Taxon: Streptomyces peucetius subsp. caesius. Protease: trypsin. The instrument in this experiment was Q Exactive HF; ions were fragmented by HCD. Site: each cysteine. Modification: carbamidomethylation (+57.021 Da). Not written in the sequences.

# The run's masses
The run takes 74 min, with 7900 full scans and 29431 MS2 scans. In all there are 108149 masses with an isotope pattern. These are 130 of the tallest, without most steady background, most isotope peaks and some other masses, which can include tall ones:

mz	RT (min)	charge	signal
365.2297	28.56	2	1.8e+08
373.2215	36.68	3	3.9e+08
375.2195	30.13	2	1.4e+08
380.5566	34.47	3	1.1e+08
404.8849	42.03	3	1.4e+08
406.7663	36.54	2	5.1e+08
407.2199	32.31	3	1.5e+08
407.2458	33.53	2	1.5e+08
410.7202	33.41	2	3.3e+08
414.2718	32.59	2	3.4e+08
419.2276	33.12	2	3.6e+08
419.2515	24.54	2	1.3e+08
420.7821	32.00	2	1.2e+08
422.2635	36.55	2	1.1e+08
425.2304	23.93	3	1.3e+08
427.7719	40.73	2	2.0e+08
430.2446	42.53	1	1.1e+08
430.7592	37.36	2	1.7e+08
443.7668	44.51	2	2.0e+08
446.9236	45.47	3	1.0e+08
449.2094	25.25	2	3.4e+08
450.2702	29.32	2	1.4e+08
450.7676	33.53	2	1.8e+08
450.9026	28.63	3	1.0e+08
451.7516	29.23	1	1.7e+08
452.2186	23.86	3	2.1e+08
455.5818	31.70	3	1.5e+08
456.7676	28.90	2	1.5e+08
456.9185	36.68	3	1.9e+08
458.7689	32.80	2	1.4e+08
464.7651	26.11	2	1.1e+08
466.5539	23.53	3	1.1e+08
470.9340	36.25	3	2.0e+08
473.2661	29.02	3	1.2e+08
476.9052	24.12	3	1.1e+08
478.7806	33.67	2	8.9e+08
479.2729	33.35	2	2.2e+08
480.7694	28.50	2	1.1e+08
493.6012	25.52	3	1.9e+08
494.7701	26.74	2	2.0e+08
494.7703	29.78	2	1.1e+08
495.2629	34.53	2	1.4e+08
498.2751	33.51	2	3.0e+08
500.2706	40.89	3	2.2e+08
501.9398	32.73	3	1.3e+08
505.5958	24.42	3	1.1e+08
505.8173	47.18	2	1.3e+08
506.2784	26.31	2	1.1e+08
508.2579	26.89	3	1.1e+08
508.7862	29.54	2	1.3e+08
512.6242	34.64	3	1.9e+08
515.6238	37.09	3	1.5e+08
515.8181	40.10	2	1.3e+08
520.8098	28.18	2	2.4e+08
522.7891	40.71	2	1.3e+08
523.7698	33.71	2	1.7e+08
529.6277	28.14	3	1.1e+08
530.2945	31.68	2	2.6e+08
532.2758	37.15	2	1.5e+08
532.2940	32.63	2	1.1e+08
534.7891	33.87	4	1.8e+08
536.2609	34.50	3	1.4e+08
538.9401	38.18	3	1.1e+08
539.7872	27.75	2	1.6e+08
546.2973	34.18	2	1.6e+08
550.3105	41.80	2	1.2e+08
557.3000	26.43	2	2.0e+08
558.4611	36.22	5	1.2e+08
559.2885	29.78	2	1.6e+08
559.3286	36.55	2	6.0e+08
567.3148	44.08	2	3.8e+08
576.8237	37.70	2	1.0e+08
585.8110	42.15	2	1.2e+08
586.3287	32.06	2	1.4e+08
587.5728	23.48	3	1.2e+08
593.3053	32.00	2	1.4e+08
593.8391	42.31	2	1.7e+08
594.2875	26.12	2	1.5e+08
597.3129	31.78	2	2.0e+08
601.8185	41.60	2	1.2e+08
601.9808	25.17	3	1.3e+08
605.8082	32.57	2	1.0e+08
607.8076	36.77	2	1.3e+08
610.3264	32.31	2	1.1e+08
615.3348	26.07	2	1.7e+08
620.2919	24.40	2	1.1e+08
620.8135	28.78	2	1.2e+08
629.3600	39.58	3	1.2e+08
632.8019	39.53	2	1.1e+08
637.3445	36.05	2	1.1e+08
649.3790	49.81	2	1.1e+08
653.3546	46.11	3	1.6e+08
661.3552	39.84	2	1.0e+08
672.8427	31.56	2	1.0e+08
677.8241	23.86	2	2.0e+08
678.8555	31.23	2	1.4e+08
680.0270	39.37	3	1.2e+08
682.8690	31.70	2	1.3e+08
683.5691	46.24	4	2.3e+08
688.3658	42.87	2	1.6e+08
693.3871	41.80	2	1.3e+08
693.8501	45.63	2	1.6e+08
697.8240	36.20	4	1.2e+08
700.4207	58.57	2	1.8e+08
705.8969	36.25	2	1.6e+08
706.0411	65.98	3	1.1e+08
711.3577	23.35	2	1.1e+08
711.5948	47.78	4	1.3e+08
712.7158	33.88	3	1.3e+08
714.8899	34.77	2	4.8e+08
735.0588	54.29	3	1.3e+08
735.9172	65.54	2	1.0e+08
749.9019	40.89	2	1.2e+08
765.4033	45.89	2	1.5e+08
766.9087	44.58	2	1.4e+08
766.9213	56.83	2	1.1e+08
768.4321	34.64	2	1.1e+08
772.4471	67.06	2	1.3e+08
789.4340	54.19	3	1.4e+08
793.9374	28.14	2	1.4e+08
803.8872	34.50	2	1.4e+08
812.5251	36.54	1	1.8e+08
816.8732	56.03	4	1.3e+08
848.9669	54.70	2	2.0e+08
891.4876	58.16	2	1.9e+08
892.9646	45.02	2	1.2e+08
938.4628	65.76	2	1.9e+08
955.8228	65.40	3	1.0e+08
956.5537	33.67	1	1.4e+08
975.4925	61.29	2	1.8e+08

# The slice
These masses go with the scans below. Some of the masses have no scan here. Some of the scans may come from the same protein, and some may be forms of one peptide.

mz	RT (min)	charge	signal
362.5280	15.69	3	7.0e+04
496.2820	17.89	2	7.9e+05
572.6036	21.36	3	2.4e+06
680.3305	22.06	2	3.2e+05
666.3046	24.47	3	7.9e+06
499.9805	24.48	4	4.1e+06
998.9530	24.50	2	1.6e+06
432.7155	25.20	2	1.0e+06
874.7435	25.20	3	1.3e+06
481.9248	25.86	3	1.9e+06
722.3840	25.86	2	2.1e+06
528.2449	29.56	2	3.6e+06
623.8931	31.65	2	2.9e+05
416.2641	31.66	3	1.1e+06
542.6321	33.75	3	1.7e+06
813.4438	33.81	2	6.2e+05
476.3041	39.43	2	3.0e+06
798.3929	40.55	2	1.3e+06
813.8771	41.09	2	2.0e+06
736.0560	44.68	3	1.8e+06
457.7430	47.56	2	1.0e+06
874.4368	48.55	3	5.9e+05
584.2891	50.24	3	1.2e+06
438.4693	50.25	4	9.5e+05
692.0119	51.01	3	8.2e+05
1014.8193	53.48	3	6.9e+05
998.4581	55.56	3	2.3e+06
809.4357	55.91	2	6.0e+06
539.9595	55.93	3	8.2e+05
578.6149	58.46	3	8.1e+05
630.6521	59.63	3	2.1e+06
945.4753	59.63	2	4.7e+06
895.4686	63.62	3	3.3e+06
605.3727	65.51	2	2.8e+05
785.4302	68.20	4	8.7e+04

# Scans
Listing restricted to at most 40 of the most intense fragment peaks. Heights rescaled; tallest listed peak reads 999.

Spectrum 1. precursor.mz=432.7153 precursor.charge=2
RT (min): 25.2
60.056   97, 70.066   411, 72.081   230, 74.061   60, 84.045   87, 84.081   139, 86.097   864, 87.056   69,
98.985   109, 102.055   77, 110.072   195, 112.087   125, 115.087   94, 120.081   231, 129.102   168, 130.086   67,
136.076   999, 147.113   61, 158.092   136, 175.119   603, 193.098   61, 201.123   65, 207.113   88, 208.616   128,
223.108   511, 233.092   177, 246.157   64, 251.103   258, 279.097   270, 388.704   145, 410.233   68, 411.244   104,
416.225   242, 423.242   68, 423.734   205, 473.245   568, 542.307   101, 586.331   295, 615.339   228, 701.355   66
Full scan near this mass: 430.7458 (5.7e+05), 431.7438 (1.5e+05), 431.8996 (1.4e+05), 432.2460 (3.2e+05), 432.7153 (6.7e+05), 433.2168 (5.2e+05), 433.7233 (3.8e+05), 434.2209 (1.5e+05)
Rank 1: YDIGPGSR - near certain
Source protein: Amino acid adenylation domain-containing protein (OGH68_34520, A0ABY6IGD4)
Identified fragments:
60.056   97 <n/a>, 70.066   411 <imm. P>, 72.081   230 <n/a>, 74.061   60 <n/a>, 84.045   87 <n/a>, 84.081   139 <n/a>, 86.097   864 <imm. L/I>, 87.056   69 <n/a>,
98.985   109 <n/a>, 102.055   77 <n/a>, 110.072   195 <n/a>, 112.087   125 <imm. R-NH3>, 115.087   94 <n/a>, 120.081   231 <n/a>, 129.102   168 <n/a>, 130.086   67 <n/a>,
136.076   999 <imm. Y>, 147.113   61 <n/a>, 158.092   136 <y1-NH3>, 175.119   603 <y1>, 193.098   61 <n/a>, 201.123   65 <n/a>, 207.113   88 <n/a>, 208.616   128 <y4++>,
223.108   511 <n/a>, 233.092   177 <n/a>, 246.157   64 <n/a>, 251.103   258 <a2>, 279.097   270 <b2>, 388.704   145 <n/a>, 410.233   68 <n/a>, 411.244   104 <n/a>,
416.225   242 <y4>, 423.242   68 <n/a>, 423.734   205 <n/a>, 473.245   568 <y5>, 542.307   101 <n/a>, 586.331   295 <y6>, 615.339   228 <n/a>, 701.355   66 <y7>

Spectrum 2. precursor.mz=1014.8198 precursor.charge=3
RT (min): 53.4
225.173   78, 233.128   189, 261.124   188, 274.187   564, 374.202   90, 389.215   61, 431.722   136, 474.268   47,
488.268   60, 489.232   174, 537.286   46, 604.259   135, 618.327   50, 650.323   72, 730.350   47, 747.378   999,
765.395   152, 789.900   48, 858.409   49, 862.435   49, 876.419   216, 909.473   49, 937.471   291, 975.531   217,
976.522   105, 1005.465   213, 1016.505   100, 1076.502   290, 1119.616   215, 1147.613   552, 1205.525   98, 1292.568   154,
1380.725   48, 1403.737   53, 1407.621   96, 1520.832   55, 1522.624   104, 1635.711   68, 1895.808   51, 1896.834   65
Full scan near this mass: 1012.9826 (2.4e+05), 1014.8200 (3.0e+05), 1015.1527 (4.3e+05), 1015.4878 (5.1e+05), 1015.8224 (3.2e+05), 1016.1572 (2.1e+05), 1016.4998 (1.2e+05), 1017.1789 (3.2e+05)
Rank 1: TAPPARDVEPLPYLDDSEAEEPGGFDVR - near certain
Identified fragments:
225.173   78 <n/a>, 233.128   189 <int PY-CO>, 261.124   188 <int PY>, 274.187   564 <y2>, 374.202   90 <n/a>, 389.215   61 <y3>, 431.722   136 <n/a>, 474.268   47 <n/a>,
488.268   60 <n/a>, 489.232   174 <int PYLD>, 537.286   46 <n/a>, 604.259   135 <int PYLDD>, 618.327   50 <n/a>, 650.323   72 <y6>, 730.350   47 <y7-NH3>, 747.378   999 <y7>,
765.395   152 <n/a>, 789.900   48 <n/a>, 858.409   49 <y8-H2O>, 862.435   49 <n/a>, 876.419   216 <y8>, 909.473   49 <a9>, 937.471   291 <b9>, 975.531   217 <n/a>,
976.522   105 <n/a>, 1005.465   213 <y9>, 1016.505   100 <b10-H2O>, 1076.502   290 <y10>, 1119.616   215 <a11>, 1147.613   552 <b11>, 1205.525   98 <y11>, 1292.568   154 <y12>,
1380.725   48 <n/a>, 1403.737   53 <n/a>, 1407.621   96 <y13>, 1520.832   55 <b14>, 1522.624   104 <y14>, 1635.711   68 <y15>, 1895.808   51 <y17>, 1896.834   65 <n/a>

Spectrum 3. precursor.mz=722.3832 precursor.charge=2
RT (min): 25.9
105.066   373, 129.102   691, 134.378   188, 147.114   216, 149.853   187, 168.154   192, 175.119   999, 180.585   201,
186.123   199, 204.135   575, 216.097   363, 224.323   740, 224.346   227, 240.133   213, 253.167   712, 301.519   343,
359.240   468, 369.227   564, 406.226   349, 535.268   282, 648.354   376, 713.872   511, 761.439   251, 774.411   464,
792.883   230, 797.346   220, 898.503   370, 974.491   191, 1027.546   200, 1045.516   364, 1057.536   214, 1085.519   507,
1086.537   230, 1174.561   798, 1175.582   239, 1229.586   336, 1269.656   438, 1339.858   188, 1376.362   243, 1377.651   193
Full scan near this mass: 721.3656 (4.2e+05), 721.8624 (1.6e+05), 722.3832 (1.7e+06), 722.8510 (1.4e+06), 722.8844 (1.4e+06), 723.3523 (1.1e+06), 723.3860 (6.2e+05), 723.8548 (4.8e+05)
Rank 1: LREAAENATELAR - near certain
Identified fragments:
105.066   373 <n/a>, 129.102   691 <n/a>, 134.378   188 <n/a>, 147.114   216 <n/a>, 149.853   187 <n/a>, 168.154   192 <n/a>, 175.119   999 <y1>, 180.585   201 <n/a>,
186.123   199 <n/a>, 204.135   575 <n/a>, 216.097   363 <n/a>, 224.323   740 <n/a>, 224.346   227 <n/a>, 240.133   213 <n/a>, 253.167   712 <b2-NH3>, 301.519   343 <n/a>,
359.240   468 <y3>, 369.227   564 <n/a>, 406.226   349 <n/a>, 535.268   282 <n/a>, 648.354   376 <n/a>, 713.872   511 <prec-NH3++>, 761.439   251 <n/a>, 774.411   464 <y7>,
792.883   230 <n/a>, 797.346   220 <n/a>, 898.503   370 <n/a>, 974.491   191 <y9>, 1027.546   200 <n/a>, 1045.516   364 <y10>, 1057.536   214 <n/a>, 1085.519   507 <b10>,
1086.537   230 <n/a>, 1174.561   798 <y11>, 1175.582   239 <n/a>, 1229.586   336 <n/a>, 1269.656   438 <b12>, 1339.858   188 <n/a>, 1376.362   243 <n/a>, 1377.651   193 <n/a>
Further peaks fit a co-eluting peptide: SQDSEHLLETTGK/2 at m/z 722.85, with y1 147.114, y2 204.135, b2 216.097, y6 648.354, y7 761.439, b7 797.346, y8 898.503, y9 1027.546

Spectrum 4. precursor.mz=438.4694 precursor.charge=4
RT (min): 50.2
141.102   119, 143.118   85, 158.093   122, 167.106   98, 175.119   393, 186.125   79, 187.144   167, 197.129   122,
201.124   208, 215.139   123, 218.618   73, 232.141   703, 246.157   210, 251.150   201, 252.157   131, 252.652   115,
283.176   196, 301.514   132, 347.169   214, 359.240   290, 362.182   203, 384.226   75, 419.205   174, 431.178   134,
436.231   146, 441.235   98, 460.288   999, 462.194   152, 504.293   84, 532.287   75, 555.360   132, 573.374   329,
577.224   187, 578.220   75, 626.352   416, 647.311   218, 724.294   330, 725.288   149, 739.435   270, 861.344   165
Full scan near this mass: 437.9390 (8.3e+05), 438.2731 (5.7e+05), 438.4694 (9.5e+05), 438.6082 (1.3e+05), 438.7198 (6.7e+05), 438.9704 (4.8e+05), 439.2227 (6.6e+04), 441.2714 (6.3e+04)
Rank 1: QIHGIDLLHFDDDGR - near certain
Identified fragments:
141.102   119 <n/a>, 143.118   85 <n/a>, 158.093   122 <y1-NH3>, 167.106   98 <n/a>, 175.119   393 <y1>, 186.125   79 <n/a>, 187.144   167 <n/a>, 197.129   122 <n/a>,
201.124   208 <n/a>, 215.139   123 <n/a>, 218.618   73 <b4++>, 232.141   703 <y2>, 246.157   210 <n/a>, 251.150   201 <int IH>, 252.157   131 <n/a>, 252.652   115 <n/a>,
283.176   196 <n/a>, 301.514   132 <n/a>, 347.169   214 <y3>, 359.240   290 <n/a>, 362.182   203 <b3-NH3>, 384.226   75 <n/a>, 419.205   174 <b4-NH3>, 431.178   134 <y7++>,
436.231   146 <b4>, 441.235   98 <n/a>, 460.288   999 <n/a>, 462.194   152 <y4>, 504.293   84 <n/a>, 532.287   75 <b5-NH3>, 555.360   132 <n/a>, 573.374   329 <n/a>,
577.224   187 <y5>, 578.220   75 <n/a>, 626.352   416 <n/a>, 647.311   218 <b6-NH3>, 724.294   330 <y6>, 725.288   149 <n/a>, 739.435   270 <n/a>, 861.344   165 <y7>

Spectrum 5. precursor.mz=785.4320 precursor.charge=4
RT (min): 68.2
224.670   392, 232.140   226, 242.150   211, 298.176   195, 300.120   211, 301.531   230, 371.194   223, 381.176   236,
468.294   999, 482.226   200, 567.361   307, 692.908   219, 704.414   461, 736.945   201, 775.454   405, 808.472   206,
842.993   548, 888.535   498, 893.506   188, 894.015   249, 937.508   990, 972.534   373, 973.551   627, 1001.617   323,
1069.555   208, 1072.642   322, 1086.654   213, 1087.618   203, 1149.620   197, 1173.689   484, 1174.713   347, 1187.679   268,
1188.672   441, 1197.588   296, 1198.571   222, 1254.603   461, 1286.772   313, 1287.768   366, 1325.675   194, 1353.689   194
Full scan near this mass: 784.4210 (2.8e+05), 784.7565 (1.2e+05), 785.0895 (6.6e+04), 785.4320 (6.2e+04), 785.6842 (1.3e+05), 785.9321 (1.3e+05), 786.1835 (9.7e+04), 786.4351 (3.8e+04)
Rank 1: LQLRPEAEMEGVTPDSVITAILAHVPVPR - near certain
Identified fragments:
224.670   392 <n/a>, 232.140   226 <n/a>, 242.150   211 <b2>, 298.176   195 <int VTP>, 300.120   211 <int PDS>, 301.531   230 <n/a>, 371.194   223 <n/a>, 381.176   236 <n/a>,
468.294   999 <y4>, 482.226   200 <n/a>, 567.361   307 <y5>, 692.908   219 <n/a>, 704.414   461 <y6>, 736.945   201 <y14++>, 775.454   405 <y7>, 808.472   206 <b7>,
842.993   548 <y16++>, 888.535   498 <y8>, 893.506   188 <y17++>, 894.015   249 <y17++ isotope>, 937.508   990 <b8>, 972.534   373 <n/a>, 973.551   627 <n/a>, 1001.617   323 <y9>,
1069.555   208 <b20++>, 1072.642   322 <y10>, 1086.654   213 <n/a>, 1087.618   203 <n/a>, 1149.620   197 <n/a>, 1173.689   484 <y11>, 1174.713   347 <n/a>, 1187.679   268 <n/a>,
1188.672   441 <n/a>, 1197.588   296 <b10>, 1198.571   222 <n/a>, 1254.603   461 <b11>, 1286.772   313 <y12>, 1287.768   366 <y12 isotope>, 1325.675   194 <a12>, 1353.689   194 <b12>

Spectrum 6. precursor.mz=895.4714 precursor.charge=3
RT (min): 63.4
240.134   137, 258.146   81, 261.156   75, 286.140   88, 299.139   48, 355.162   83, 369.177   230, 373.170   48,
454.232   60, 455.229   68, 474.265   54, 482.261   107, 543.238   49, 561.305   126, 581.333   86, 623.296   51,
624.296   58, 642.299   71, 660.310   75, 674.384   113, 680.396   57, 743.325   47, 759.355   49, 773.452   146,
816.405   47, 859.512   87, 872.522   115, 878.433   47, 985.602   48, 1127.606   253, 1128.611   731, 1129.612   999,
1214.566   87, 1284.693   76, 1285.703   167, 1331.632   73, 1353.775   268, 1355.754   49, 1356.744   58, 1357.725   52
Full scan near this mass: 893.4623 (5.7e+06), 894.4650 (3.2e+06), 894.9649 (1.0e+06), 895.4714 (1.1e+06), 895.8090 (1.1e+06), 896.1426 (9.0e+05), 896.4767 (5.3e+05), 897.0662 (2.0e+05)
Rank 1: [Acetyl]-SGVSVTKDAEDTVPAAELVVLSNVNK - very likely
Identified fragments:
240.134   137 <int PAA>, 258.146   81 <a3>, 261.156   75 <y2>, 286.140   88 <b3>, 299.139   48 <n/a>, 355.162   83 <b4-H2O>, 369.177   230 <int PAAE>, 373.170   48 <b4>,
454.232   60 <b5-H2O>, 455.229   68 <n/a>, 474.265   54 <y4>, 482.261   107 <int PAAEL>, 543.238   49 <n/a>, 561.305   126 <y5>, 581.333   86 <int PAAELV>, 623.296   51 <n/a>,
624.296   58 <n/a>, 642.299   71 <n/a>, 660.310   75 <n/a>, 674.384   113 <y6>, 680.396   57 <n/a>, 743.325   47 <n/a>, 759.355   49 <n/a>, 773.452   146 <y7>,
816.405   47 <b8>, 859.512   87 <n/a>, 872.522   115 <y8>, 878.433   47 <n/a>, 985.602   48 <y9>, 1127.606   253 <n/a>, 1128.611   731 <n/a>, 1129.612   999 <n/a>,
1214.566   87 <b12-H2O>, 1284.693   76 <n/a>, 1285.703   167 <n/a>, 1331.632   73 <b13>, 1353.775   268 <y13>, 1355.754   49 <n/a>, 1356.744   58 <n/a>, 1357.725   52 <n/a>

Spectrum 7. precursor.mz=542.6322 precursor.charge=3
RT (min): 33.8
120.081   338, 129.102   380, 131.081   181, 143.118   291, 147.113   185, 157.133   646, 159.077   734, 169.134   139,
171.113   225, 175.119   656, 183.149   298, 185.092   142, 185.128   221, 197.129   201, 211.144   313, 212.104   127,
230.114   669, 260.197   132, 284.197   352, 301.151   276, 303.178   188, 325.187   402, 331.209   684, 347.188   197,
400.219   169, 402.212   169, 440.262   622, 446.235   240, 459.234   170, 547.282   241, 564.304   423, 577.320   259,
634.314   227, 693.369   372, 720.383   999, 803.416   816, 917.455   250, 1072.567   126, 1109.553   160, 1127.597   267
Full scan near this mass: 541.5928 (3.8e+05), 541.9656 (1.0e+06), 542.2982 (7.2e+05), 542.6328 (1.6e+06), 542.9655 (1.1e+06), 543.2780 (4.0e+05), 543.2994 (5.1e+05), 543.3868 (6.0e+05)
Rank 1: TGAAVVPLNPEHPPAR - near certain
Source protein: Amino acid adenylation domain-containing protein (OGH68_34520, A0ABY6IGD4)
Identified fragments:
120.081   338 <n/a>, 129.102   380 <n/a>, 131.081   181 <a2>, 143.118   291 <int AV-CO>, 147.113   185 <n/a>, 157.133   646 <n/a>, 159.077   734 <b2>, 169.134   139 <int VP-CO>,
171.113   225 <int AV>, 175.119   656 <y1>, 183.149   298 <int PL-CO>, 185.092   142 <n/a>, 185.128   221 <n/a>, 197.129   201 <int VP>, 211.144   313 <int PL>, 212.104   127 <b3-H2O>,
230.114   669 <b3>, 260.197   132 <n/a>, 284.197   352 <n/a>, 301.151   276 <b4>, 303.178   188 <n/a>, 325.187   402 <int PLN>, 331.209   684 <n/a>, 347.188   197 <n/a>,
400.219   169 <b5>, 402.212   169 <y7++>, 440.262   622 <y4>, 446.235   240 <n/a>, 459.234   170 <y8++>, 547.282   241 <n/a>, 564.304   423 <y10++>, 577.320   259 <y5>,
634.314   227 <n/a>, 693.369   372 <n/a>, 720.383   999 <n/a>, 803.416   816 <y7>, 917.455   250 <y8>, 1072.567   126 <n/a>, 1109.553   160 <n/a>, 1127.597   267 <y10>

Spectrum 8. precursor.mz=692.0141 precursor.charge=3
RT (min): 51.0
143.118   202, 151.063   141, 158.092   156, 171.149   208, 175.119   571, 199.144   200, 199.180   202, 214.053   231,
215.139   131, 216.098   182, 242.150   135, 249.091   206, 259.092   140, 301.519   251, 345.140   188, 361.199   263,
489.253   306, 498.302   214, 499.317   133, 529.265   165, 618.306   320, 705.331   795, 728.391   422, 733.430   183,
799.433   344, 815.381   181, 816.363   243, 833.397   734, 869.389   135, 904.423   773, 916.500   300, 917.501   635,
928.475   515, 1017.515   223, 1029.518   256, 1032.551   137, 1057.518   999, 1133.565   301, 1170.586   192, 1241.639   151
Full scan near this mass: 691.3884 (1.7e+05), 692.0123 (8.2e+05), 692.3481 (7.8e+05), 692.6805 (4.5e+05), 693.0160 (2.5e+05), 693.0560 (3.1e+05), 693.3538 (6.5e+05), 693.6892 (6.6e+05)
Rank 1: ERLVTEAEELAQSEQWR - near certain
Identified fragments:
143.118   202 <n/a>, 151.063   141 <n/a>, 158.092   156 <y1-NH3>, 171.149   208 <n/a>, 175.119   571 <y1>, 199.144   200 <n/a>, 199.180   202 <n/a>, 214.053   231 <n/a>,
215.139   131 <n/a>, 216.098   182 <int QS>, 242.150   135 <n/a>, 249.091   206 <n/a>, 259.092   140 <int EE>, 301.519   251 <n/a>, 345.140   188 <int QSE>, 361.199   263 <y2>,
489.253   306 <y3>, 498.302   214 <b4>, 499.317   133 <n/a>, 529.265   165 <b9++>, 618.306   320 <y4>, 705.331   795 <y5>, 728.391   422 <b6>, 733.430   183 <n/a>,
799.433   344 <b7>, 815.381   181 <y6-H2O>, 816.363   243 <y6-NH3>, 833.397   734 <y6>, 869.389   135 <n/a>, 904.423   773 <y7>, 916.500   300 <n/a>, 917.501   635 <n/a>,
928.475   515 <b8>, 1017.515   223 <y8>, 1029.518   256 <a9>, 1032.551   137 <n/a>, 1057.518   999 <b9>, 1133.565   301 <n/a>, 1170.586   192 <b10>, 1241.639   151 <b11>

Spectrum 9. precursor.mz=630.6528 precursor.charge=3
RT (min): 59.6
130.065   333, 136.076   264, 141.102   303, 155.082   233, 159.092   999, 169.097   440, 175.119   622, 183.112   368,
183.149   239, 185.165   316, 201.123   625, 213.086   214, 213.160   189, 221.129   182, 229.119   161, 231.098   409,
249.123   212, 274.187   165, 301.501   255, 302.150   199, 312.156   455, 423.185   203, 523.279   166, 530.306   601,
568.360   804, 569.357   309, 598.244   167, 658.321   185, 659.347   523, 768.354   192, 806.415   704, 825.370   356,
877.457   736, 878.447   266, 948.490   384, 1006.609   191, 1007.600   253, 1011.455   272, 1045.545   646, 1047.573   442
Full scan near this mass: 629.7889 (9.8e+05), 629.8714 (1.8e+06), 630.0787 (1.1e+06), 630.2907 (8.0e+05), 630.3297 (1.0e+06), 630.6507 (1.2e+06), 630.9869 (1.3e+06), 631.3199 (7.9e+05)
Rank 1: EVTELSWPAAFEQQVR - near certain
Identified fragments:
130.065   333 <n/a>, 136.076   264 <n/a>, 141.102   303 <int PA-CO>, 155.082   233 <n/a>, 159.092   999 <imm. W>, 169.097   440 <int PA>, 175.119   622 <y1>, 183.112   368 <n/a>,
183.149   239 <n/a>, 185.165   316 <n/a>, 201.123   625 <a2>, 213.086   214 <int TE-H2O>, 213.160   189 <n/a>, 221.129   182 <n/a>, 229.119   161 <b2>, 231.098   409 <int TE>,
249.123   212 <n/a>, 274.187   165 <y2>, 301.501   255 <n/a>, 302.150   199 <n/a>, 312.156   455 <b3-H2O>, 423.185   203 <n/a>, 523.279   166 <y9++>, 530.306   601 <y4>,
568.360   804 <n/a>, 569.357   309 <n/a>, 598.244   167 <n/a>, 658.321   185 <n/a>, 659.347   523 <y5>, 768.354   192 <n/a>, 806.415   704 <y6>, 825.370   356 <n/a>,
877.457   736 <y7>, 878.447   266 <n/a>, 948.490   384 <y8>, 1006.609   191 <n/a>, 1007.600   253 <n/a>, 1011.455   272 <n/a>, 1045.545   646 <y9>, 1047.573   442 <n/a>

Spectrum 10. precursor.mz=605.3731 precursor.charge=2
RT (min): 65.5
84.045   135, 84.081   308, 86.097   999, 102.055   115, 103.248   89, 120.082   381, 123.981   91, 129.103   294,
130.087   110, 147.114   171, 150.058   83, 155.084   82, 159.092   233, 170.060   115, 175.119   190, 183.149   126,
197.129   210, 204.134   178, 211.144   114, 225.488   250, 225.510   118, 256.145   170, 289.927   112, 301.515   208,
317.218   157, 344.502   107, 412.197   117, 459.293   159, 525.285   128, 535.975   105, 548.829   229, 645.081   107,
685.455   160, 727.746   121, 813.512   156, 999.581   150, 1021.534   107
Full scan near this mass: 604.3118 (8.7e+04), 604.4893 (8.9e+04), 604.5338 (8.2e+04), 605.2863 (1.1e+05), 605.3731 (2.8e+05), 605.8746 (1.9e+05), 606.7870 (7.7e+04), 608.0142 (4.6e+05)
Rank 1: LPWQLLAAIGK - near certain
Source protein: Lytic transglycosylase domain-containing protein (OGH68_08630, A0ABY6I3X7)
Identified fragments:
84.045   135 <imm. Q-NH3>, 84.081   308 <imm. K-NH3>, 86.097   999 <imm. L/I>, 102.055   115 <n/a>, 103.248   89 <n/a>, 120.082   381 <n/a>, 123.981   91 <n/a>, 129.103   294 <y1-H2O>,
130.087   110 <y1-NH3>, 147.114   171 <y1>, 150.058   83 <n/a>, 155.084   82 <n/a>, 159.092   233 <imm. W>, 170.060   115 <n/a>, 175.119   190 <n/a>, 183.149   126 <a2>,
197.129   210 <n/a>, 204.134   178 <y2>, 211.144   114 <b2>, 225.488   250 <n/a>, 225.510   118 <n/a>, 256.145   170 <n/a>, 289.927   112 <n/a>, 301.515   208 <n/a>,
317.218   157 <y3>, 344.502   107 <n/a>, 412.197   117 <int PWQ>, 459.293   159 <y5>, 525.285   128 <b4>, 535.975   105 <n/a>, 548.829   229 <y10++>, 645.081   107 <n/a>,
685.455   160 <y7>, 727.746   121 <n/a>, 813.512   156 <y8>, 999.581   150 <y9>, 1021.534   107 <n/a>

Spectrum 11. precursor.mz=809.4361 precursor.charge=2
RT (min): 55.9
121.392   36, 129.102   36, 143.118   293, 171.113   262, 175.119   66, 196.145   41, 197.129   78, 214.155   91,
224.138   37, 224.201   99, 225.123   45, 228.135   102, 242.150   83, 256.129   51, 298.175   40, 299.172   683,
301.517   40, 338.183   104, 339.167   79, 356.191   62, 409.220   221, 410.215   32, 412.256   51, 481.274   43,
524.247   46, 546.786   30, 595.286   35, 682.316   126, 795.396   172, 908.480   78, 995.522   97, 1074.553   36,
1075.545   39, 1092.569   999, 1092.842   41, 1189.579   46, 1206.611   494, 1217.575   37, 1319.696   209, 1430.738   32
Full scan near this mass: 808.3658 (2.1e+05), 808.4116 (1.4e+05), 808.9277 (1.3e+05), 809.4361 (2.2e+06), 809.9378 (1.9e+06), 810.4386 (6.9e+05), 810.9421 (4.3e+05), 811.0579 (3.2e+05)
Rank 1: AVQINPSILSADFSR - near certain
Source protein: Ribulose-phosphate 3-epimerase (rpe, A0ABY6I252)
Identified fragments:
121.392   36 <n/a>, 129.102   36 <n/a>, 143.118   293 <a2>, 171.113   262 <b2>, 175.119   66 <y1>, 196.145   41 <n/a>, 197.129   78 <n/a>, 214.155   91 <int QI-CO>,
224.138   37 <n/a>, 224.201   99 <n/a>, 225.123   45 <n/a>, 228.135   102 <int VQ>, 242.150   83 <int QI>, 256.129   51 <n/a>, 298.175   40 <int PSI>, 299.172   683 <b3>,
301.517   40 <n/a>, 338.183   104 <n/a>, 339.167   79 <n/a>, 356.191   62 <int QIN>, 409.220   221 <y3>, 410.215   32 <n/a>, 412.256   51 <b4>, 481.274   43 <n/a>,
524.247   46 <y4>, 546.786   30 <y10++>, 595.286   35 <y5>, 682.316   126 <y6>, 795.396   172 <y7>, 908.480   78 <y8>, 995.522   97 <y9>, 1074.553   36 <y10-H2O>,
1075.545   39 <y10-NH3>, 1092.569   999 <y10>, 1092.842   41 <n/a>, 1189.579   46 <y11-NH3>, 1206.611   494 <y11>, 1217.575   37 <n/a>, 1319.696   209 <y12>, 1430.738   32 <y13-NH3>

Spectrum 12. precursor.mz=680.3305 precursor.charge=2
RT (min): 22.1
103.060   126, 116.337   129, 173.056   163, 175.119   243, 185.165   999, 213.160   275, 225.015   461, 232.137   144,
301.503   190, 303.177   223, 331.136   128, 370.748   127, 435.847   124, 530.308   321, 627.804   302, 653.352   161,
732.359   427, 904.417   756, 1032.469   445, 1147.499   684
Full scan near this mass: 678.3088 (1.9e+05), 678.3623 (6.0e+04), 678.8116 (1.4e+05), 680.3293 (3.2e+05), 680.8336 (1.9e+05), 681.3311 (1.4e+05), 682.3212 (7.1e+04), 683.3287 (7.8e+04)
Rank 1: IVDGAGDSDQVAGR - near certain
Identified fragments:
103.060   126 <n/a>, 116.337   129 <n/a>, 173.056   163 <int DG>, 175.119   243 <y1>, 185.165   999 <a2>, 213.160   275 <b2>, 225.015   461 <n/a>, 232.137   144 <y2>,
301.503   190 <n/a>, 303.177   223 <y3>, 331.136   128 <n/a>, 370.748   127 <n/a>, 435.847   124 <n/a>, 530.308   321 <y5>, 627.804   302 <n/a>, 653.352   161 <n/a>,
732.359   427 <y7>, 904.417   756 <y9>, 1032.469   445 <y11>, 1147.499   684 <y12>

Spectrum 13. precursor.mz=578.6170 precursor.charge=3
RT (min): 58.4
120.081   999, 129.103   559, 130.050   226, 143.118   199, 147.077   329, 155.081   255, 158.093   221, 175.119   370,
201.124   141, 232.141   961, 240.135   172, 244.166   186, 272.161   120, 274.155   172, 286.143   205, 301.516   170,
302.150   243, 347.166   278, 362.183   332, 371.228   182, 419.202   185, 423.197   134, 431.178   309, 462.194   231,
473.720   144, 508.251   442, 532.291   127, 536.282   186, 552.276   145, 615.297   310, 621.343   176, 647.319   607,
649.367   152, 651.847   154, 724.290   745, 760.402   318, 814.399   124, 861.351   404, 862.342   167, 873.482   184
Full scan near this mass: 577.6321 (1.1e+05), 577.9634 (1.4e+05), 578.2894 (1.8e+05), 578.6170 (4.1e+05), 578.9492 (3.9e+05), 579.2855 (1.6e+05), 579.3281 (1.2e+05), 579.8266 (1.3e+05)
Compared with scan 4, this peptide measures about 17.02 Da lighter. The peaks in common include scan 4's y1, y2, y3, y4, y6, y7 and y7++. Shifted by that mass: that scan's b4 to 419.202.
Rank 1: [Gln->pyro-Glu]-QIHGIDLLHFDDDGR - near certain
Identified fragments:
120.081   999 <imm. F>, 129.103   559 <n/a>, 130.050   226 <n/a>, 143.118   199 <n/a>, 147.077   329 <n/a>, 155.081   255 <n/a>, 158.093   221 <y1-NH3>, 175.119   370 <y1>,
201.124   141 <n/a>, 232.141   961 <y2>, 240.135   172 <n/a>, 244.166   186 <n/a>, 272.161   120 <n/a>, 274.155   172 <n/a>, 286.143   205 <n/a>, 301.516   170 <n/a>,
302.150   243 <n/a>, 347.166   278 <y3>, 362.183   332 <b3>, 371.228   182 <n/a>, 419.202   185 <b4>, 423.197   134 <int HGID>, 431.178   309 <y7++>, 462.194   231 <y4>,
473.720   144 <n/a>, 508.251   442 <n/a>, 532.291   127 <b5>, 536.282   186 <n/a>, 552.276   145 <n/a>, 615.297   310 <n/a>, 621.343   176 <n/a>, 647.319   607 <b6>,
649.367   152 <n/a>, 651.847   154 <n/a>, 724.290   745 <y6>, 760.402   318 <b7>, 814.399   124 <n/a>, 861.351   404 <y7>, 862.342   167 <n/a>, 873.482   184 <b8>

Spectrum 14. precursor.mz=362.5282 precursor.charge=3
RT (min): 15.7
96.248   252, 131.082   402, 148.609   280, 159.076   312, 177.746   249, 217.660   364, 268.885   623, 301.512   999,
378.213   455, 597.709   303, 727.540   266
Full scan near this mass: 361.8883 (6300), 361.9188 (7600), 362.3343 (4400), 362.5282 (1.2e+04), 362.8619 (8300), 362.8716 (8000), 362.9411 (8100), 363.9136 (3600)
Rank 1: SAATPPTERR - toss-up
Identified fragments:
96.248   252 <n/a>, 131.082   402 <a2>, 148.609   280 <n/a>, 159.076   312 <b2>, 177.746   249 <n/a>, 217.660   364 <n/a>, 268.885   623 <n/a>, 301.512   999 <n/a>,
378.213   455 <y6++>, 597.709   303 <n/a>, 727.540   266 <n/a>

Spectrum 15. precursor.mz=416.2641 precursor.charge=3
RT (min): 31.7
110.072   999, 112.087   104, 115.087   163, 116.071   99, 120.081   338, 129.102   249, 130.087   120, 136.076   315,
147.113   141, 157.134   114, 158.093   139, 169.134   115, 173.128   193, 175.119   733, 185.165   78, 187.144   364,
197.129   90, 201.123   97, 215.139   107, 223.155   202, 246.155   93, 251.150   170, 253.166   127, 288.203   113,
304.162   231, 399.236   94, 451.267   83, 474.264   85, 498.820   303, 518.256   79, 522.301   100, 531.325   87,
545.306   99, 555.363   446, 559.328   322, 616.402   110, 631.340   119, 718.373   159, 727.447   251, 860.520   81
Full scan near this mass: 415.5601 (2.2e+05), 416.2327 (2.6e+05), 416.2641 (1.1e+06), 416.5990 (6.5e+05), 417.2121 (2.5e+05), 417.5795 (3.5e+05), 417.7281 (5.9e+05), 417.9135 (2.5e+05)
Rank 1: HLLRPVTALAR - near certain
Source protein: Asparagine synthase-related protein (OGH68_17260, A0ABY6ILA5)
Identified fragments:
110.072   999 <imm. H>, 112.087   104 <imm. R-NH3>, 115.087   163 <n/a>, 116.071   99 <n/a>, 120.081   338 <n/a>, 129.102   249 <n/a>, 130.087   120 <n/a>, 136.076   315 <n/a>,
147.113   141 <n/a>, 157.134   114 <n/a>, 158.093   139 <y1-NH3>, 169.134   115 <int PV-CO>, 173.128   193 <int VT-CO>, 175.119   733 <y1>, 185.165   78 <n/a>, 187.144   364 <n/a>,
197.129   90 <int PV>, 201.123   97 <int VT>, 215.139   107 <n/a>, 223.155   202 <a2>, 246.155   93 <y2>, 251.150   170 <b2>, 253.166   127 <n/a>, 288.203   113 <n/a>,
304.162   231 <n/a>, 399.236   94 <n/a>, 451.267   83 <n/a>, 474.264   85 <n/a>, 498.820   303 <y9++>, 518.256   79 <n/a>, 522.301   100 <n/a>, 531.325   87 <y5>,
545.306   99 <n/a>, 555.363   446 <y10++>, 559.328   322 <n/a>, 616.402   110 <n/a>, 631.340   119 <n/a>, 718.373   159 <n/a>, 727.447   251 <y7>, 860.520   81 <n/a>

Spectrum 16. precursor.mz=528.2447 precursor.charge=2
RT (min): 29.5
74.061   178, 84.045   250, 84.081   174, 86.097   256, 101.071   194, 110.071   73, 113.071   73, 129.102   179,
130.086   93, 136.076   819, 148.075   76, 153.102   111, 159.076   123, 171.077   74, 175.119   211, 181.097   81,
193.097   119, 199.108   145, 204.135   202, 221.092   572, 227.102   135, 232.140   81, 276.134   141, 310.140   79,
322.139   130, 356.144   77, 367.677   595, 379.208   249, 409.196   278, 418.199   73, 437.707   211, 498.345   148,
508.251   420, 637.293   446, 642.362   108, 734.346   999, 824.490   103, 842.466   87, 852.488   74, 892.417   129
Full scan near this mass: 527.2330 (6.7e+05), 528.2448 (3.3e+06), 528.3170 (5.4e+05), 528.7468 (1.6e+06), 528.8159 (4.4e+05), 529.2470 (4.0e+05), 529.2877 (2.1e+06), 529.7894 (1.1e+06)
Rank 1: YGTPEEFGR - near certain
Identified fragments:
74.061   178 <imm. T>, 84.045   250 <imm. E-H2O>, 84.081   174 <n/a>, 86.097   256 <n/a>, 101.071   194 <n/a>, 110.071   73 <n/a>, 113.071   73 <n/a>, 129.102   179 <n/a>,
130.086   93 <n/a>, 136.076   819 <imm. Y>, 148.075   76 <n/a>, 153.102   111 <n/a>, 159.076   123 <int GT>, 171.077   74 <n/a>, 175.119   211 <y1>, 181.097   81 <int TP-H2O>,
193.097   119 <a2>, 199.108   145 <int TP>, 204.135   202 <n/a>, 221.092   572 <b2>, 227.102   135 <int PE>, 232.140   81 <y2>, 276.134   141 <n/a>, 310.140   79 <n/a>,
322.139   130 <b3>, 356.144   77 <int PEE>, 367.677   595 <y6++>, 379.208   249 <y3>, 409.196   278 <y7-H2O++>, 418.199   73 <y7++>, 437.707   211 <y8-H2O++>, 498.345   148 <n/a>,
508.251   420 <y4>, 637.293   446 <y5>, 642.362   108 <n/a>, 734.346   999 <y6>, 824.490   103 <n/a>, 842.466   87 <n/a>, 852.488   74 <n/a>, 892.417   129 <y8>

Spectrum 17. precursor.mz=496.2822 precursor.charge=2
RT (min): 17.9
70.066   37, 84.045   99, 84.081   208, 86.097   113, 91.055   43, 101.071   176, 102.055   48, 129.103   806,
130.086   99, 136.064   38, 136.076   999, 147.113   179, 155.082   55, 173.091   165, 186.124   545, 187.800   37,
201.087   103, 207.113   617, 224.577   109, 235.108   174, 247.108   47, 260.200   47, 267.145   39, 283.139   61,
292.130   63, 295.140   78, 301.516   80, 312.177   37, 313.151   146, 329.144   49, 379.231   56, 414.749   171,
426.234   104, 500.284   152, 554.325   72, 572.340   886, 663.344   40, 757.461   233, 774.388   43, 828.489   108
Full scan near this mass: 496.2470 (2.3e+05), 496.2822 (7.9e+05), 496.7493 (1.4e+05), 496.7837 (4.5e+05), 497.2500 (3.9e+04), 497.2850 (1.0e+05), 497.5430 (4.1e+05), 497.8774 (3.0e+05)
Rank 1: YAGKPSQLK - near certain
Identified fragments:
70.066   37 <imm. P>, 84.045   99 <imm. Q-NH3>, 84.081   208 <imm. K-NH3>, 86.097   113 <imm. L/I>, 91.055   43 <n/a>, 101.071   176 <imm. Q>, 102.055   48 <n/a>, 129.103   806 <y1-H2O>,
130.086   99 <y1-NH3>, 136.064   38 <n/a>, 136.076   999 <imm. Y>, 147.113   179 <y1>, 155.082   55 <n/a>, 173.091   165 <n/a>, 186.124   545 <int GK>, 187.800   37 <n/a>,
201.087   103 <n/a>, 207.113   617 <a2>, 224.577   109 <n/a>, 235.108   174 <b2>, 247.108   47 <n/a>, 260.200   47 <y2>, 267.145   39 <n/a>, 283.139   61 <n/a>,
292.130   63 <b3>, 295.140   78 <int PSQ-H2O>, 301.516   80 <n/a>, 312.177   37 <n/a>, 313.151   146 <int PSQ>, 329.144   49 <n/a>, 379.231   56 <y7++>, 414.749   171 <y8++>,
426.234   104 <int PSQL>, 500.284   152 <n/a>, 554.325   72 <y5-H2O>, 572.340   886 <y5>, 663.344   40 <n/a>, 757.461   233 <y7>, 774.388   43 <n/a>, 828.489   108 <y8>

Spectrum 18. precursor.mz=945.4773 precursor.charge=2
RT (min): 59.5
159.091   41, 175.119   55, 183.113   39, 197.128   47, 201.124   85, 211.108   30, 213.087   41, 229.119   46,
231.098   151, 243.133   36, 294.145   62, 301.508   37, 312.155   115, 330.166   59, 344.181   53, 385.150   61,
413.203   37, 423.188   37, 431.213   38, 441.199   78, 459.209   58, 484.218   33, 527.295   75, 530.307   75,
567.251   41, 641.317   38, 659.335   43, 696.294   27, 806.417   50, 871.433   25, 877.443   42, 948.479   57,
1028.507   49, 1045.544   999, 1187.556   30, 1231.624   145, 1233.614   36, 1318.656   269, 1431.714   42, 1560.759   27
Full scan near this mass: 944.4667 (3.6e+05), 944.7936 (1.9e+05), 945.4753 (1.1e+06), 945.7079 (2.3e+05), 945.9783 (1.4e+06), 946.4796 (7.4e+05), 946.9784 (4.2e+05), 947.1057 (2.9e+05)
The same neutral mass as scan 9, at another charge and at about the same time. Shared peaks include that scan's b2, y1, y4, y6, y7, y8 and y9.
Rank 1: EVTELSWPAAFEQQVR - near certain
Identified fragments:
159.091   41 <imm. W>, 175.119   55 <y1>, 183.113   39 <n/a>, 197.128   47 <n/a>, 201.124   85 <a2>, 211.108   30 <b2-H2O>, 213.087   41 <int TE-H2O>, 229.119   46 <b2>,
231.098   151 <int TE>, 243.133   36 <int EL>, 294.145   62 <n/a>, 301.508   37 <n/a>, 312.155   115 <b3-H2O>, 330.166   59 <b3>, 344.181   53 <int TEL>, 385.150   61 <n/a>,
413.203   37 <n/a>, 423.188   37 <n/a>, 431.213   38 <a4>, 441.199   78 <b4-H2O>, 459.209   58 <b4>, 484.218   33 <n/a>, 527.295   75 <n/a>, 530.307   75 <y4>,
567.251   41 <n/a>, 641.317   38 <b6-H2O>, 659.335   43 <b6>, 696.294   27 <n/a>, 806.417   50 <y6>, 871.433   25 <n/a>, 877.443   42 <y7>, 948.479   57 <y8>,
1028.507   49 <y9-NH3>, 1045.544   999 <y9>, 1187.556   30 <n/a>, 1231.624   145 <b11>, 1233.614   36 <n/a>, 1318.656   269 <y11>, 1431.714   42 <y12>, 1560.759   27 <y13>

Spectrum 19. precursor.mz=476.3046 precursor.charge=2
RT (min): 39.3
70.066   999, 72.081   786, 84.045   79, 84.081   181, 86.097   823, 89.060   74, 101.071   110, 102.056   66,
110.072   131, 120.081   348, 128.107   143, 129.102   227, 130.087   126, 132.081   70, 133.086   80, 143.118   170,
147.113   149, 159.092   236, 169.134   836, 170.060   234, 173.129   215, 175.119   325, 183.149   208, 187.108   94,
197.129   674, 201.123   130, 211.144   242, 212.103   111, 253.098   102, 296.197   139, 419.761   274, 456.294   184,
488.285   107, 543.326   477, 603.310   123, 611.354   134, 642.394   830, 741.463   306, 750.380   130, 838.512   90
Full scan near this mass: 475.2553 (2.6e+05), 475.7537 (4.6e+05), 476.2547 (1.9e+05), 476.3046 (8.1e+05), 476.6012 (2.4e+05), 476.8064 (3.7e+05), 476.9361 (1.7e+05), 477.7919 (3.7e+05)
Rank 1: IPVVSPIAR - near certain
Identified fragments:
70.066   999 <imm. P>, 72.081   786 <imm. V>, 84.045   79 <n/a>, 84.081   181 <n/a>, 86.097   823 <imm. L/I>, 89.060   74 <n/a>, 101.071   110 <n/a>, 102.056   66 <n/a>,
110.072   131 <n/a>, 120.081   348 <n/a>, 128.107   143 <n/a>, 129.102   227 <n/a>, 130.087   126 <n/a>, 132.081   70 <n/a>, 133.086   80 <n/a>, 143.118   170 <n/a>,
147.113   149 <n/a>, 159.092   236 <n/a>, 169.134   836 <int PV-CO>, 170.060   234 <n/a>, 173.129   215 <n/a>, 175.119   325 <y1>, 183.149   208 <a2>, 187.108   94 <int VS>,
197.129   674 <int PV>, 201.123   130 <n/a>, 211.144   242 <b2>, 212.103   111 <n/a>, 253.098   102 <n/a>, 296.197   139 <int PVV>, 419.761   274 <y8++>, 456.294   184 <y4>,
488.285   107 <n/a>, 543.326   477 <y5>, 603.310   123 <n/a>, 611.354   134 <n/a>, 642.394   830 <y6>, 741.463   306 <y7>, 750.380   130 <n/a>, 838.512   90 <y8>

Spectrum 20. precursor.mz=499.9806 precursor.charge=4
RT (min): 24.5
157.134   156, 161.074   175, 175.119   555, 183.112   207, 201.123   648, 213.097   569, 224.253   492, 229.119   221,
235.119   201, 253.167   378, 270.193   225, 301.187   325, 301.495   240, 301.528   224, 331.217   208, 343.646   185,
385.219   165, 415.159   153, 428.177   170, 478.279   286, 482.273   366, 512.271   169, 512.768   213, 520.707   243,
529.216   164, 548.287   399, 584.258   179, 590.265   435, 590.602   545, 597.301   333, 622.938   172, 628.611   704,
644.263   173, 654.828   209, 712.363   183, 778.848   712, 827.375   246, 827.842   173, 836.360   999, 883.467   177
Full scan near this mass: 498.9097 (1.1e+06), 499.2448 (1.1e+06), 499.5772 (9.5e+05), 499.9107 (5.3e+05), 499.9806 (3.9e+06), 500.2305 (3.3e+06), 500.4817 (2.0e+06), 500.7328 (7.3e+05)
Rank 1: IDIRPDTEQGADRDSDHG - very likely
Identified fragments:
157.134   156 <n/a>, 161.074   175 <n/a>, 175.119   555 <n/a>, 183.112   207 <n/a>, 201.123   648 <a2>, 213.097   569 <y2>, 224.253   492 <n/a>, 229.119   221 <b2>,
235.119   201 <n/a>, 253.167   378 <n/a>, 270.193   225 <n/a>, 301.187   325 <n/a>, 301.495   240 <n/a>, 301.528   224 <n/a>, 331.217   208 <n/a>, 343.646   185 <y6++>,
385.219   165 <int DIR>, 415.159   153 <y4>, 428.177   170 <n/a>, 478.279   286 <n/a>, 482.273   366 <int DIRP>, 512.271   169 <n/a>, 512.768   213 <n/a>, 520.707   243 <y10-NH3++>,
529.216   164 <y10++>, 548.287   399 <n/a>, 584.258   179 <n/a>, 590.265   435 <y16+++>, 590.602   545 <y16+++ isotope>, 597.301   333 <n/a>, 622.938   172 <n/a>, 628.611   704 <y17+++>,
644.263   173 <y12++>, 654.828   209 <n/a>, 712.363   183 <n/a>, 778.848   712 <n/a>, 827.375   246 <n/a>, 827.842   173 <n/a>, 836.360   999 <n/a>, 883.467   177 <n/a>

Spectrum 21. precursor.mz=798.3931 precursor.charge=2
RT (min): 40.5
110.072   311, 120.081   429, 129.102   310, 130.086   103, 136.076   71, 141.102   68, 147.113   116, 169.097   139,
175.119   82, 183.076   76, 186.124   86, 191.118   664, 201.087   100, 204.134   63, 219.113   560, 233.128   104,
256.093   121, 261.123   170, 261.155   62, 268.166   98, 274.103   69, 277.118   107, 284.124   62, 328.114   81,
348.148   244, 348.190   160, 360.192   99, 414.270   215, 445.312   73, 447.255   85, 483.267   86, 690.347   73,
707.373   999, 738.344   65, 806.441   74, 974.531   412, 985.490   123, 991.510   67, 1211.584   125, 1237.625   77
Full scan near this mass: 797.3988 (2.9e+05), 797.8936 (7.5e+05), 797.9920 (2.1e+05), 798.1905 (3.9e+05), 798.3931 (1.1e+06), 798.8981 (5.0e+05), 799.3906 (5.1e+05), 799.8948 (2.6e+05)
Rank 1: AFEASDPAVPYVSNK selected as M+1 - near certain
Identified fragments:
110.072   311 <n/a>, 120.081   429 <imm. F>, 129.102   310 <y1-H2O>, 130.086   103 <y1-NH3>, 136.076   71 <imm. Y>, 141.102   68 <int PA-CO>, 147.113   116 <y1>, 169.097   139 <int PA>,
175.119   82 <n/a>, 183.076   76 <int EA-H2O>, 186.124   86 <n/a>, 191.118   664 <a2>, 201.087   100 <int EA>, 204.134   63 <n/a>, 219.113   560 <b2>, 233.128   104 <int PY-CO>,
256.093   121 <int ASD-H2O>, 261.123   170 <int PY>, 261.155   62 <y2>, 268.166   98 <int PAV>, 274.103   69 <int ASD>, 277.118   107 <int FE>, 284.124   62 <int DPA>, 328.114   81 <n/a>,
348.148   244 <n/a>, 348.190   160 <y3>, 360.192   99 <int VPY>, 414.270   215 <n/a>, 445.312   73 <n/a>, 447.255   85 <y4>, 483.267   86 <n/a>, 690.347   73 <y6-NH3>,
707.373   999 <y6>, 738.344   65 <n/a>, 806.441   74 <y7>, 974.531   412 <y9>, 985.490   123 <n/a>, 991.510   67 <n/a>, 1211.584   125 <n/a>, 1237.625   77 <n/a>

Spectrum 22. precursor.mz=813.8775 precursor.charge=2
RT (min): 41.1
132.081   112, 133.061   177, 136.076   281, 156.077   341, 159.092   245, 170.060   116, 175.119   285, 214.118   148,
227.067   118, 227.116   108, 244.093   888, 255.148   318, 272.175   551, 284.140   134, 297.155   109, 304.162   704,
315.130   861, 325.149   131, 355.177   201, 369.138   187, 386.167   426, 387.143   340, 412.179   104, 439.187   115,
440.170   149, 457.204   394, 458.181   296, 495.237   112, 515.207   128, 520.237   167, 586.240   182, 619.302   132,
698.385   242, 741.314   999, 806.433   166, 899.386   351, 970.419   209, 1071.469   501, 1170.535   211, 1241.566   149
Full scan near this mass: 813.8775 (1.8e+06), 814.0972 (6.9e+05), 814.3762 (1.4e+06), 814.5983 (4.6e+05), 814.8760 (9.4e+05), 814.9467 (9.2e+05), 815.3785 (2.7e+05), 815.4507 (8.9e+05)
Rank 1: DQAAAVTASAPWACAH - very likely
Source protein: Ribulose-phosphate 3-epimerase (rpe, A0ABY6I252)
Identified fragments:
132.081   112 <n/a>, 133.061   177 <n/a>, 136.076   281 <n/a>, 156.077   341 <y1>, 159.092   245 <imm. W>, 170.060   116 <n/a>, 175.119   285 <n/a>, 214.118   148 <int AAA>,
227.067   118 <b2-NH3>, 227.116   108 <y2>, 244.093   888 <b2>, 255.148   318 <n/a>, 272.175   551 <n/a>, 284.140   134 <int PW>, 297.155   109 <n/a>, 304.162   704 <n/a>,
315.130   861 <b3>, 325.149   131 <n/a>, 355.177   201 <int APW>, 369.138   187 <b4-NH3>, 386.167   426 <b4>, 387.143   340 <y3>, 412.179   104 <n/a>, 439.187   115 <n/a>,
440.170   149 <y4-H2O>, 457.204   394 <b5>, 458.181   296 <y4>, 495.237   112 <n/a>, 515.207   128 <int PWAC>, 520.237   167 <n/a>, 586.240   182 <int PWACA>, 619.302   132 <n/a>,
698.385   242 <n/a>, 741.314   999 <y6>, 806.433   166 <n/a>, 899.386   351 <y8>, 970.419   209 <y9>, 1071.469   501 <y10>, 1170.535   211 <y11>, 1241.566   149 <y12>

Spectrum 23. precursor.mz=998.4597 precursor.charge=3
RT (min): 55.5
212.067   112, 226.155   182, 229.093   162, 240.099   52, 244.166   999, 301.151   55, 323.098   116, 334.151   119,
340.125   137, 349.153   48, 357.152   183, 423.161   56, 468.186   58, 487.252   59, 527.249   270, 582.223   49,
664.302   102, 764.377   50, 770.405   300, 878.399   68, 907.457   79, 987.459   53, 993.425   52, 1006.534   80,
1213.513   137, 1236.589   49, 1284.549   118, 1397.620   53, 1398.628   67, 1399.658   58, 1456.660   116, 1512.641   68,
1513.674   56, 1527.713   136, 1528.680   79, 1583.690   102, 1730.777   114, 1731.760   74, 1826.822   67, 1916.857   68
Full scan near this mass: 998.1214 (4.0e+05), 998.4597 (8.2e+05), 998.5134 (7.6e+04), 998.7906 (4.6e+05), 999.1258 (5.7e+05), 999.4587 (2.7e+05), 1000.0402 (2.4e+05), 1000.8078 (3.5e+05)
Rank 1: NNQQNSFWFADIAGYDDVHPEKGDPK selected as M+1 - near certain
Identified fragments:
212.067   112 <b2-NH3>, 226.155   182 <y2-H2O>, 229.093   162 <b2>, 240.099   52 <n/a>, 244.166   999 <y2>, 301.151   55 <int KGD>, 323.098   116 <n/a>, 334.151   119 <n/a>,
340.125   137 <b3-NH3>, 349.153   48 <int NSF>, 357.152   183 <b3>, 423.161   56 <n/a>, 468.186   58 <b4-NH3>, 487.252   59 <n/a>, 527.249   270 <int PEKGD>, 582.223   49 <b5-NH3>,
664.302   102 <n/a>, 764.377   50 <n/a>, 770.405   300 <y7>, 878.399   68 <y16++>, 907.457   79 <y8>, 987.459   53 <y18++>, 993.425   52 <n/a>, 1006.534   80 <y9>,
1213.513   137 <n/a>, 1236.589   49 <y11>, 1284.549   118 <n/a>, 1397.620   53 <n/a>, 1398.628   67 <n/a>, 1399.658   58 <y12>, 1456.660   116 <y13>, 1512.641   68 <n/a>,
1513.674   56 <n/a>, 1527.713   136 <y14>, 1528.680   79 <n/a>, 1583.690   102 <n/a>, 1730.777   114 <n/a>, 1731.760   74 <n/a>, 1826.822   67 <y17>, 1916.857   68 <n/a>

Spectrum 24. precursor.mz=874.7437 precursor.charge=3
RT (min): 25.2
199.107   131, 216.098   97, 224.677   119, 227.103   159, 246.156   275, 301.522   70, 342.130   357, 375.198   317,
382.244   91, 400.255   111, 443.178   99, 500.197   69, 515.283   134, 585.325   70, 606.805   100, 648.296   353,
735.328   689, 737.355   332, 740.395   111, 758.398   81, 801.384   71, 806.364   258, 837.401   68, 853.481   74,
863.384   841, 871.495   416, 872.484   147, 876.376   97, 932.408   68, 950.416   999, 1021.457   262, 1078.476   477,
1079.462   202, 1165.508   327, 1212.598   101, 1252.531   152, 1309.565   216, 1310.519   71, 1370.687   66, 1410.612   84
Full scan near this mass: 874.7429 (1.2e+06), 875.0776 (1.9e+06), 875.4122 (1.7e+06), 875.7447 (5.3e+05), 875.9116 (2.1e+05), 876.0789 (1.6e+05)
Rank 1: none found

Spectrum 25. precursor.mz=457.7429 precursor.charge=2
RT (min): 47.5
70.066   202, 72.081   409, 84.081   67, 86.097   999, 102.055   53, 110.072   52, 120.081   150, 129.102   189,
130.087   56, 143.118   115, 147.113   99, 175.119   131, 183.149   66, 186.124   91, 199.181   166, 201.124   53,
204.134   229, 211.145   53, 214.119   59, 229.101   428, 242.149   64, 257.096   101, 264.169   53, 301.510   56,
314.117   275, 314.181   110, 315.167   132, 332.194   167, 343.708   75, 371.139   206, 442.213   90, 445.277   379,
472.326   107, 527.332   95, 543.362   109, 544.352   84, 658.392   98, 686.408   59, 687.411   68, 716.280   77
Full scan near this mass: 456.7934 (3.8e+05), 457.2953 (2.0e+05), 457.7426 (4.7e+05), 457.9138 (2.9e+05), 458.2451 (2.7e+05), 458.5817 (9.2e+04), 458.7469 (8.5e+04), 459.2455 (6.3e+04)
Rank 1: unassigned

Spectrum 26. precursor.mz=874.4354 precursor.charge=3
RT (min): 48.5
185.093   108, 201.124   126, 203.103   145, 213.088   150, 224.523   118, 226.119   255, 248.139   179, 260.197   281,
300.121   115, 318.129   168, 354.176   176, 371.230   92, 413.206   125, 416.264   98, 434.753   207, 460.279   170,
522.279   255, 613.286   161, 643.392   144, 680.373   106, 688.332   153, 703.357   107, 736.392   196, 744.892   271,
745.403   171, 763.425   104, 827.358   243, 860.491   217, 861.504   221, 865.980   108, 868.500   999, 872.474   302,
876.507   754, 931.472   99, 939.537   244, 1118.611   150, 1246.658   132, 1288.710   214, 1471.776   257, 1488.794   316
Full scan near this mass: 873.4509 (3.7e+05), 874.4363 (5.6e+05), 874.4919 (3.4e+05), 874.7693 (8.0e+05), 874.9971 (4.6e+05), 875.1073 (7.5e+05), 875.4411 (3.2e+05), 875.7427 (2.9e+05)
Rank 1: no peptide assigned

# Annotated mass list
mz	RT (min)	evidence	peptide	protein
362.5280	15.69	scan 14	SAATPPTERR (uncertain)	-
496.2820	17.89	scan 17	YAGKPSQLK	-
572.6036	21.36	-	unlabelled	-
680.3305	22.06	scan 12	IVDGAGDSDQVAGR	-
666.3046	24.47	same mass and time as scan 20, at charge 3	IDIRPDTEQGADRDSDHG	-
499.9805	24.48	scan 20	IDIRPDTEQGADRDSDHG	-
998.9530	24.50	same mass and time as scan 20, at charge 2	IDIRPDTEQGADRDSDHG	-
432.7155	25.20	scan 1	YDIGPGSR	Amino acid adenylation domain-containing protein (A0ABY6IGD4)
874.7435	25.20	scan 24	unlabelled	-
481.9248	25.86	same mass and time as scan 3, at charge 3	LREAAENATELAR	-
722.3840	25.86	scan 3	LREAAENATELAR	-
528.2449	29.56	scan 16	YGTPEEFGR	-
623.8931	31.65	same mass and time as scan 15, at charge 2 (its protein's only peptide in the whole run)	HLLRPVTALAR	Asparagine synthase-related protein (A0ABY6ILA5) (rests on one peptide)
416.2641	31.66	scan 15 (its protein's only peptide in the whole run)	HLLRPVTALAR	Asparagine synthase-related protein (A0ABY6ILA5) (rests on one peptide)
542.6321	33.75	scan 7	TGAAVVPLNPEHPPAR	Amino acid adenylation domain-containing protein (A0ABY6IGD4)
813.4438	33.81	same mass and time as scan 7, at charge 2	TGAAVVPLNPEHPPAR	Amino acid adenylation domain-containing protein (A0ABY6IGD4)
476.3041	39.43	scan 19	IPVVSPIAR	-
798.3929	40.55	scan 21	AFEASDPAVPYVSNK selected as M+1	-
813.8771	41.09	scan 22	DQAAAVTASAPWACAH	rpe
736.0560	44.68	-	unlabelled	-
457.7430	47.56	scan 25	unlabelled	-
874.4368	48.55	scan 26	unlabelled	-
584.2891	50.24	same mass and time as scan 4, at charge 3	QIHGIDLLHFDDDGR	-
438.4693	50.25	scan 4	QIHGIDLLHFDDDGR	-
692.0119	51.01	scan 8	ERLVTEAEELAQSEQWR	-
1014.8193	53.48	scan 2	TAPPARDVEPLPYLDDSEAEEPGGFDVR	-
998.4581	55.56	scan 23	NNQQNSFWFADIAGYDDVHPEKGDPK selected as M+1	-
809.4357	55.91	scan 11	AVQINPSILSADFSR	rpe
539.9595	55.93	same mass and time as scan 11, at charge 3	AVQINPSILSADFSR	rpe
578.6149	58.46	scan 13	[Gln->pyro-Glu]-QIHGIDLLHFDDDGR	-
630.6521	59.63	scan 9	EVTELSWPAAFEQQVR	-
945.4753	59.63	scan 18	EVTELSWPAAFEQQVR	-
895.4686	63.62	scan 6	[Acetyl]-SGVSVTKDAEDTVPAAELVVLSNVNK	-
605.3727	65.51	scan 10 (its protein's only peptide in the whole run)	LPWQLLAAIGK	Lytic transglycosylase domain-containing protein (A0ABY6I3X7) (rests on one peptide)
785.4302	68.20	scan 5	LQLRPEAEMEGVTPDSVITAILAHVPVPR	-

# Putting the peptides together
- Scans 1 and 7: 2 peptides of Amino acid adenylation domain-containing protein (OGH68_34520, A0ABY6IGD4). These scans cover residues 79-94 and 185-192 of its 517 residues.
- Scans 11 and 22: 2 peptides of Ribulose-phosphate 3-epimerase (rpe, A0ABY6I252). These scans cover residues 2-16 and 213-228 of its 228 residues.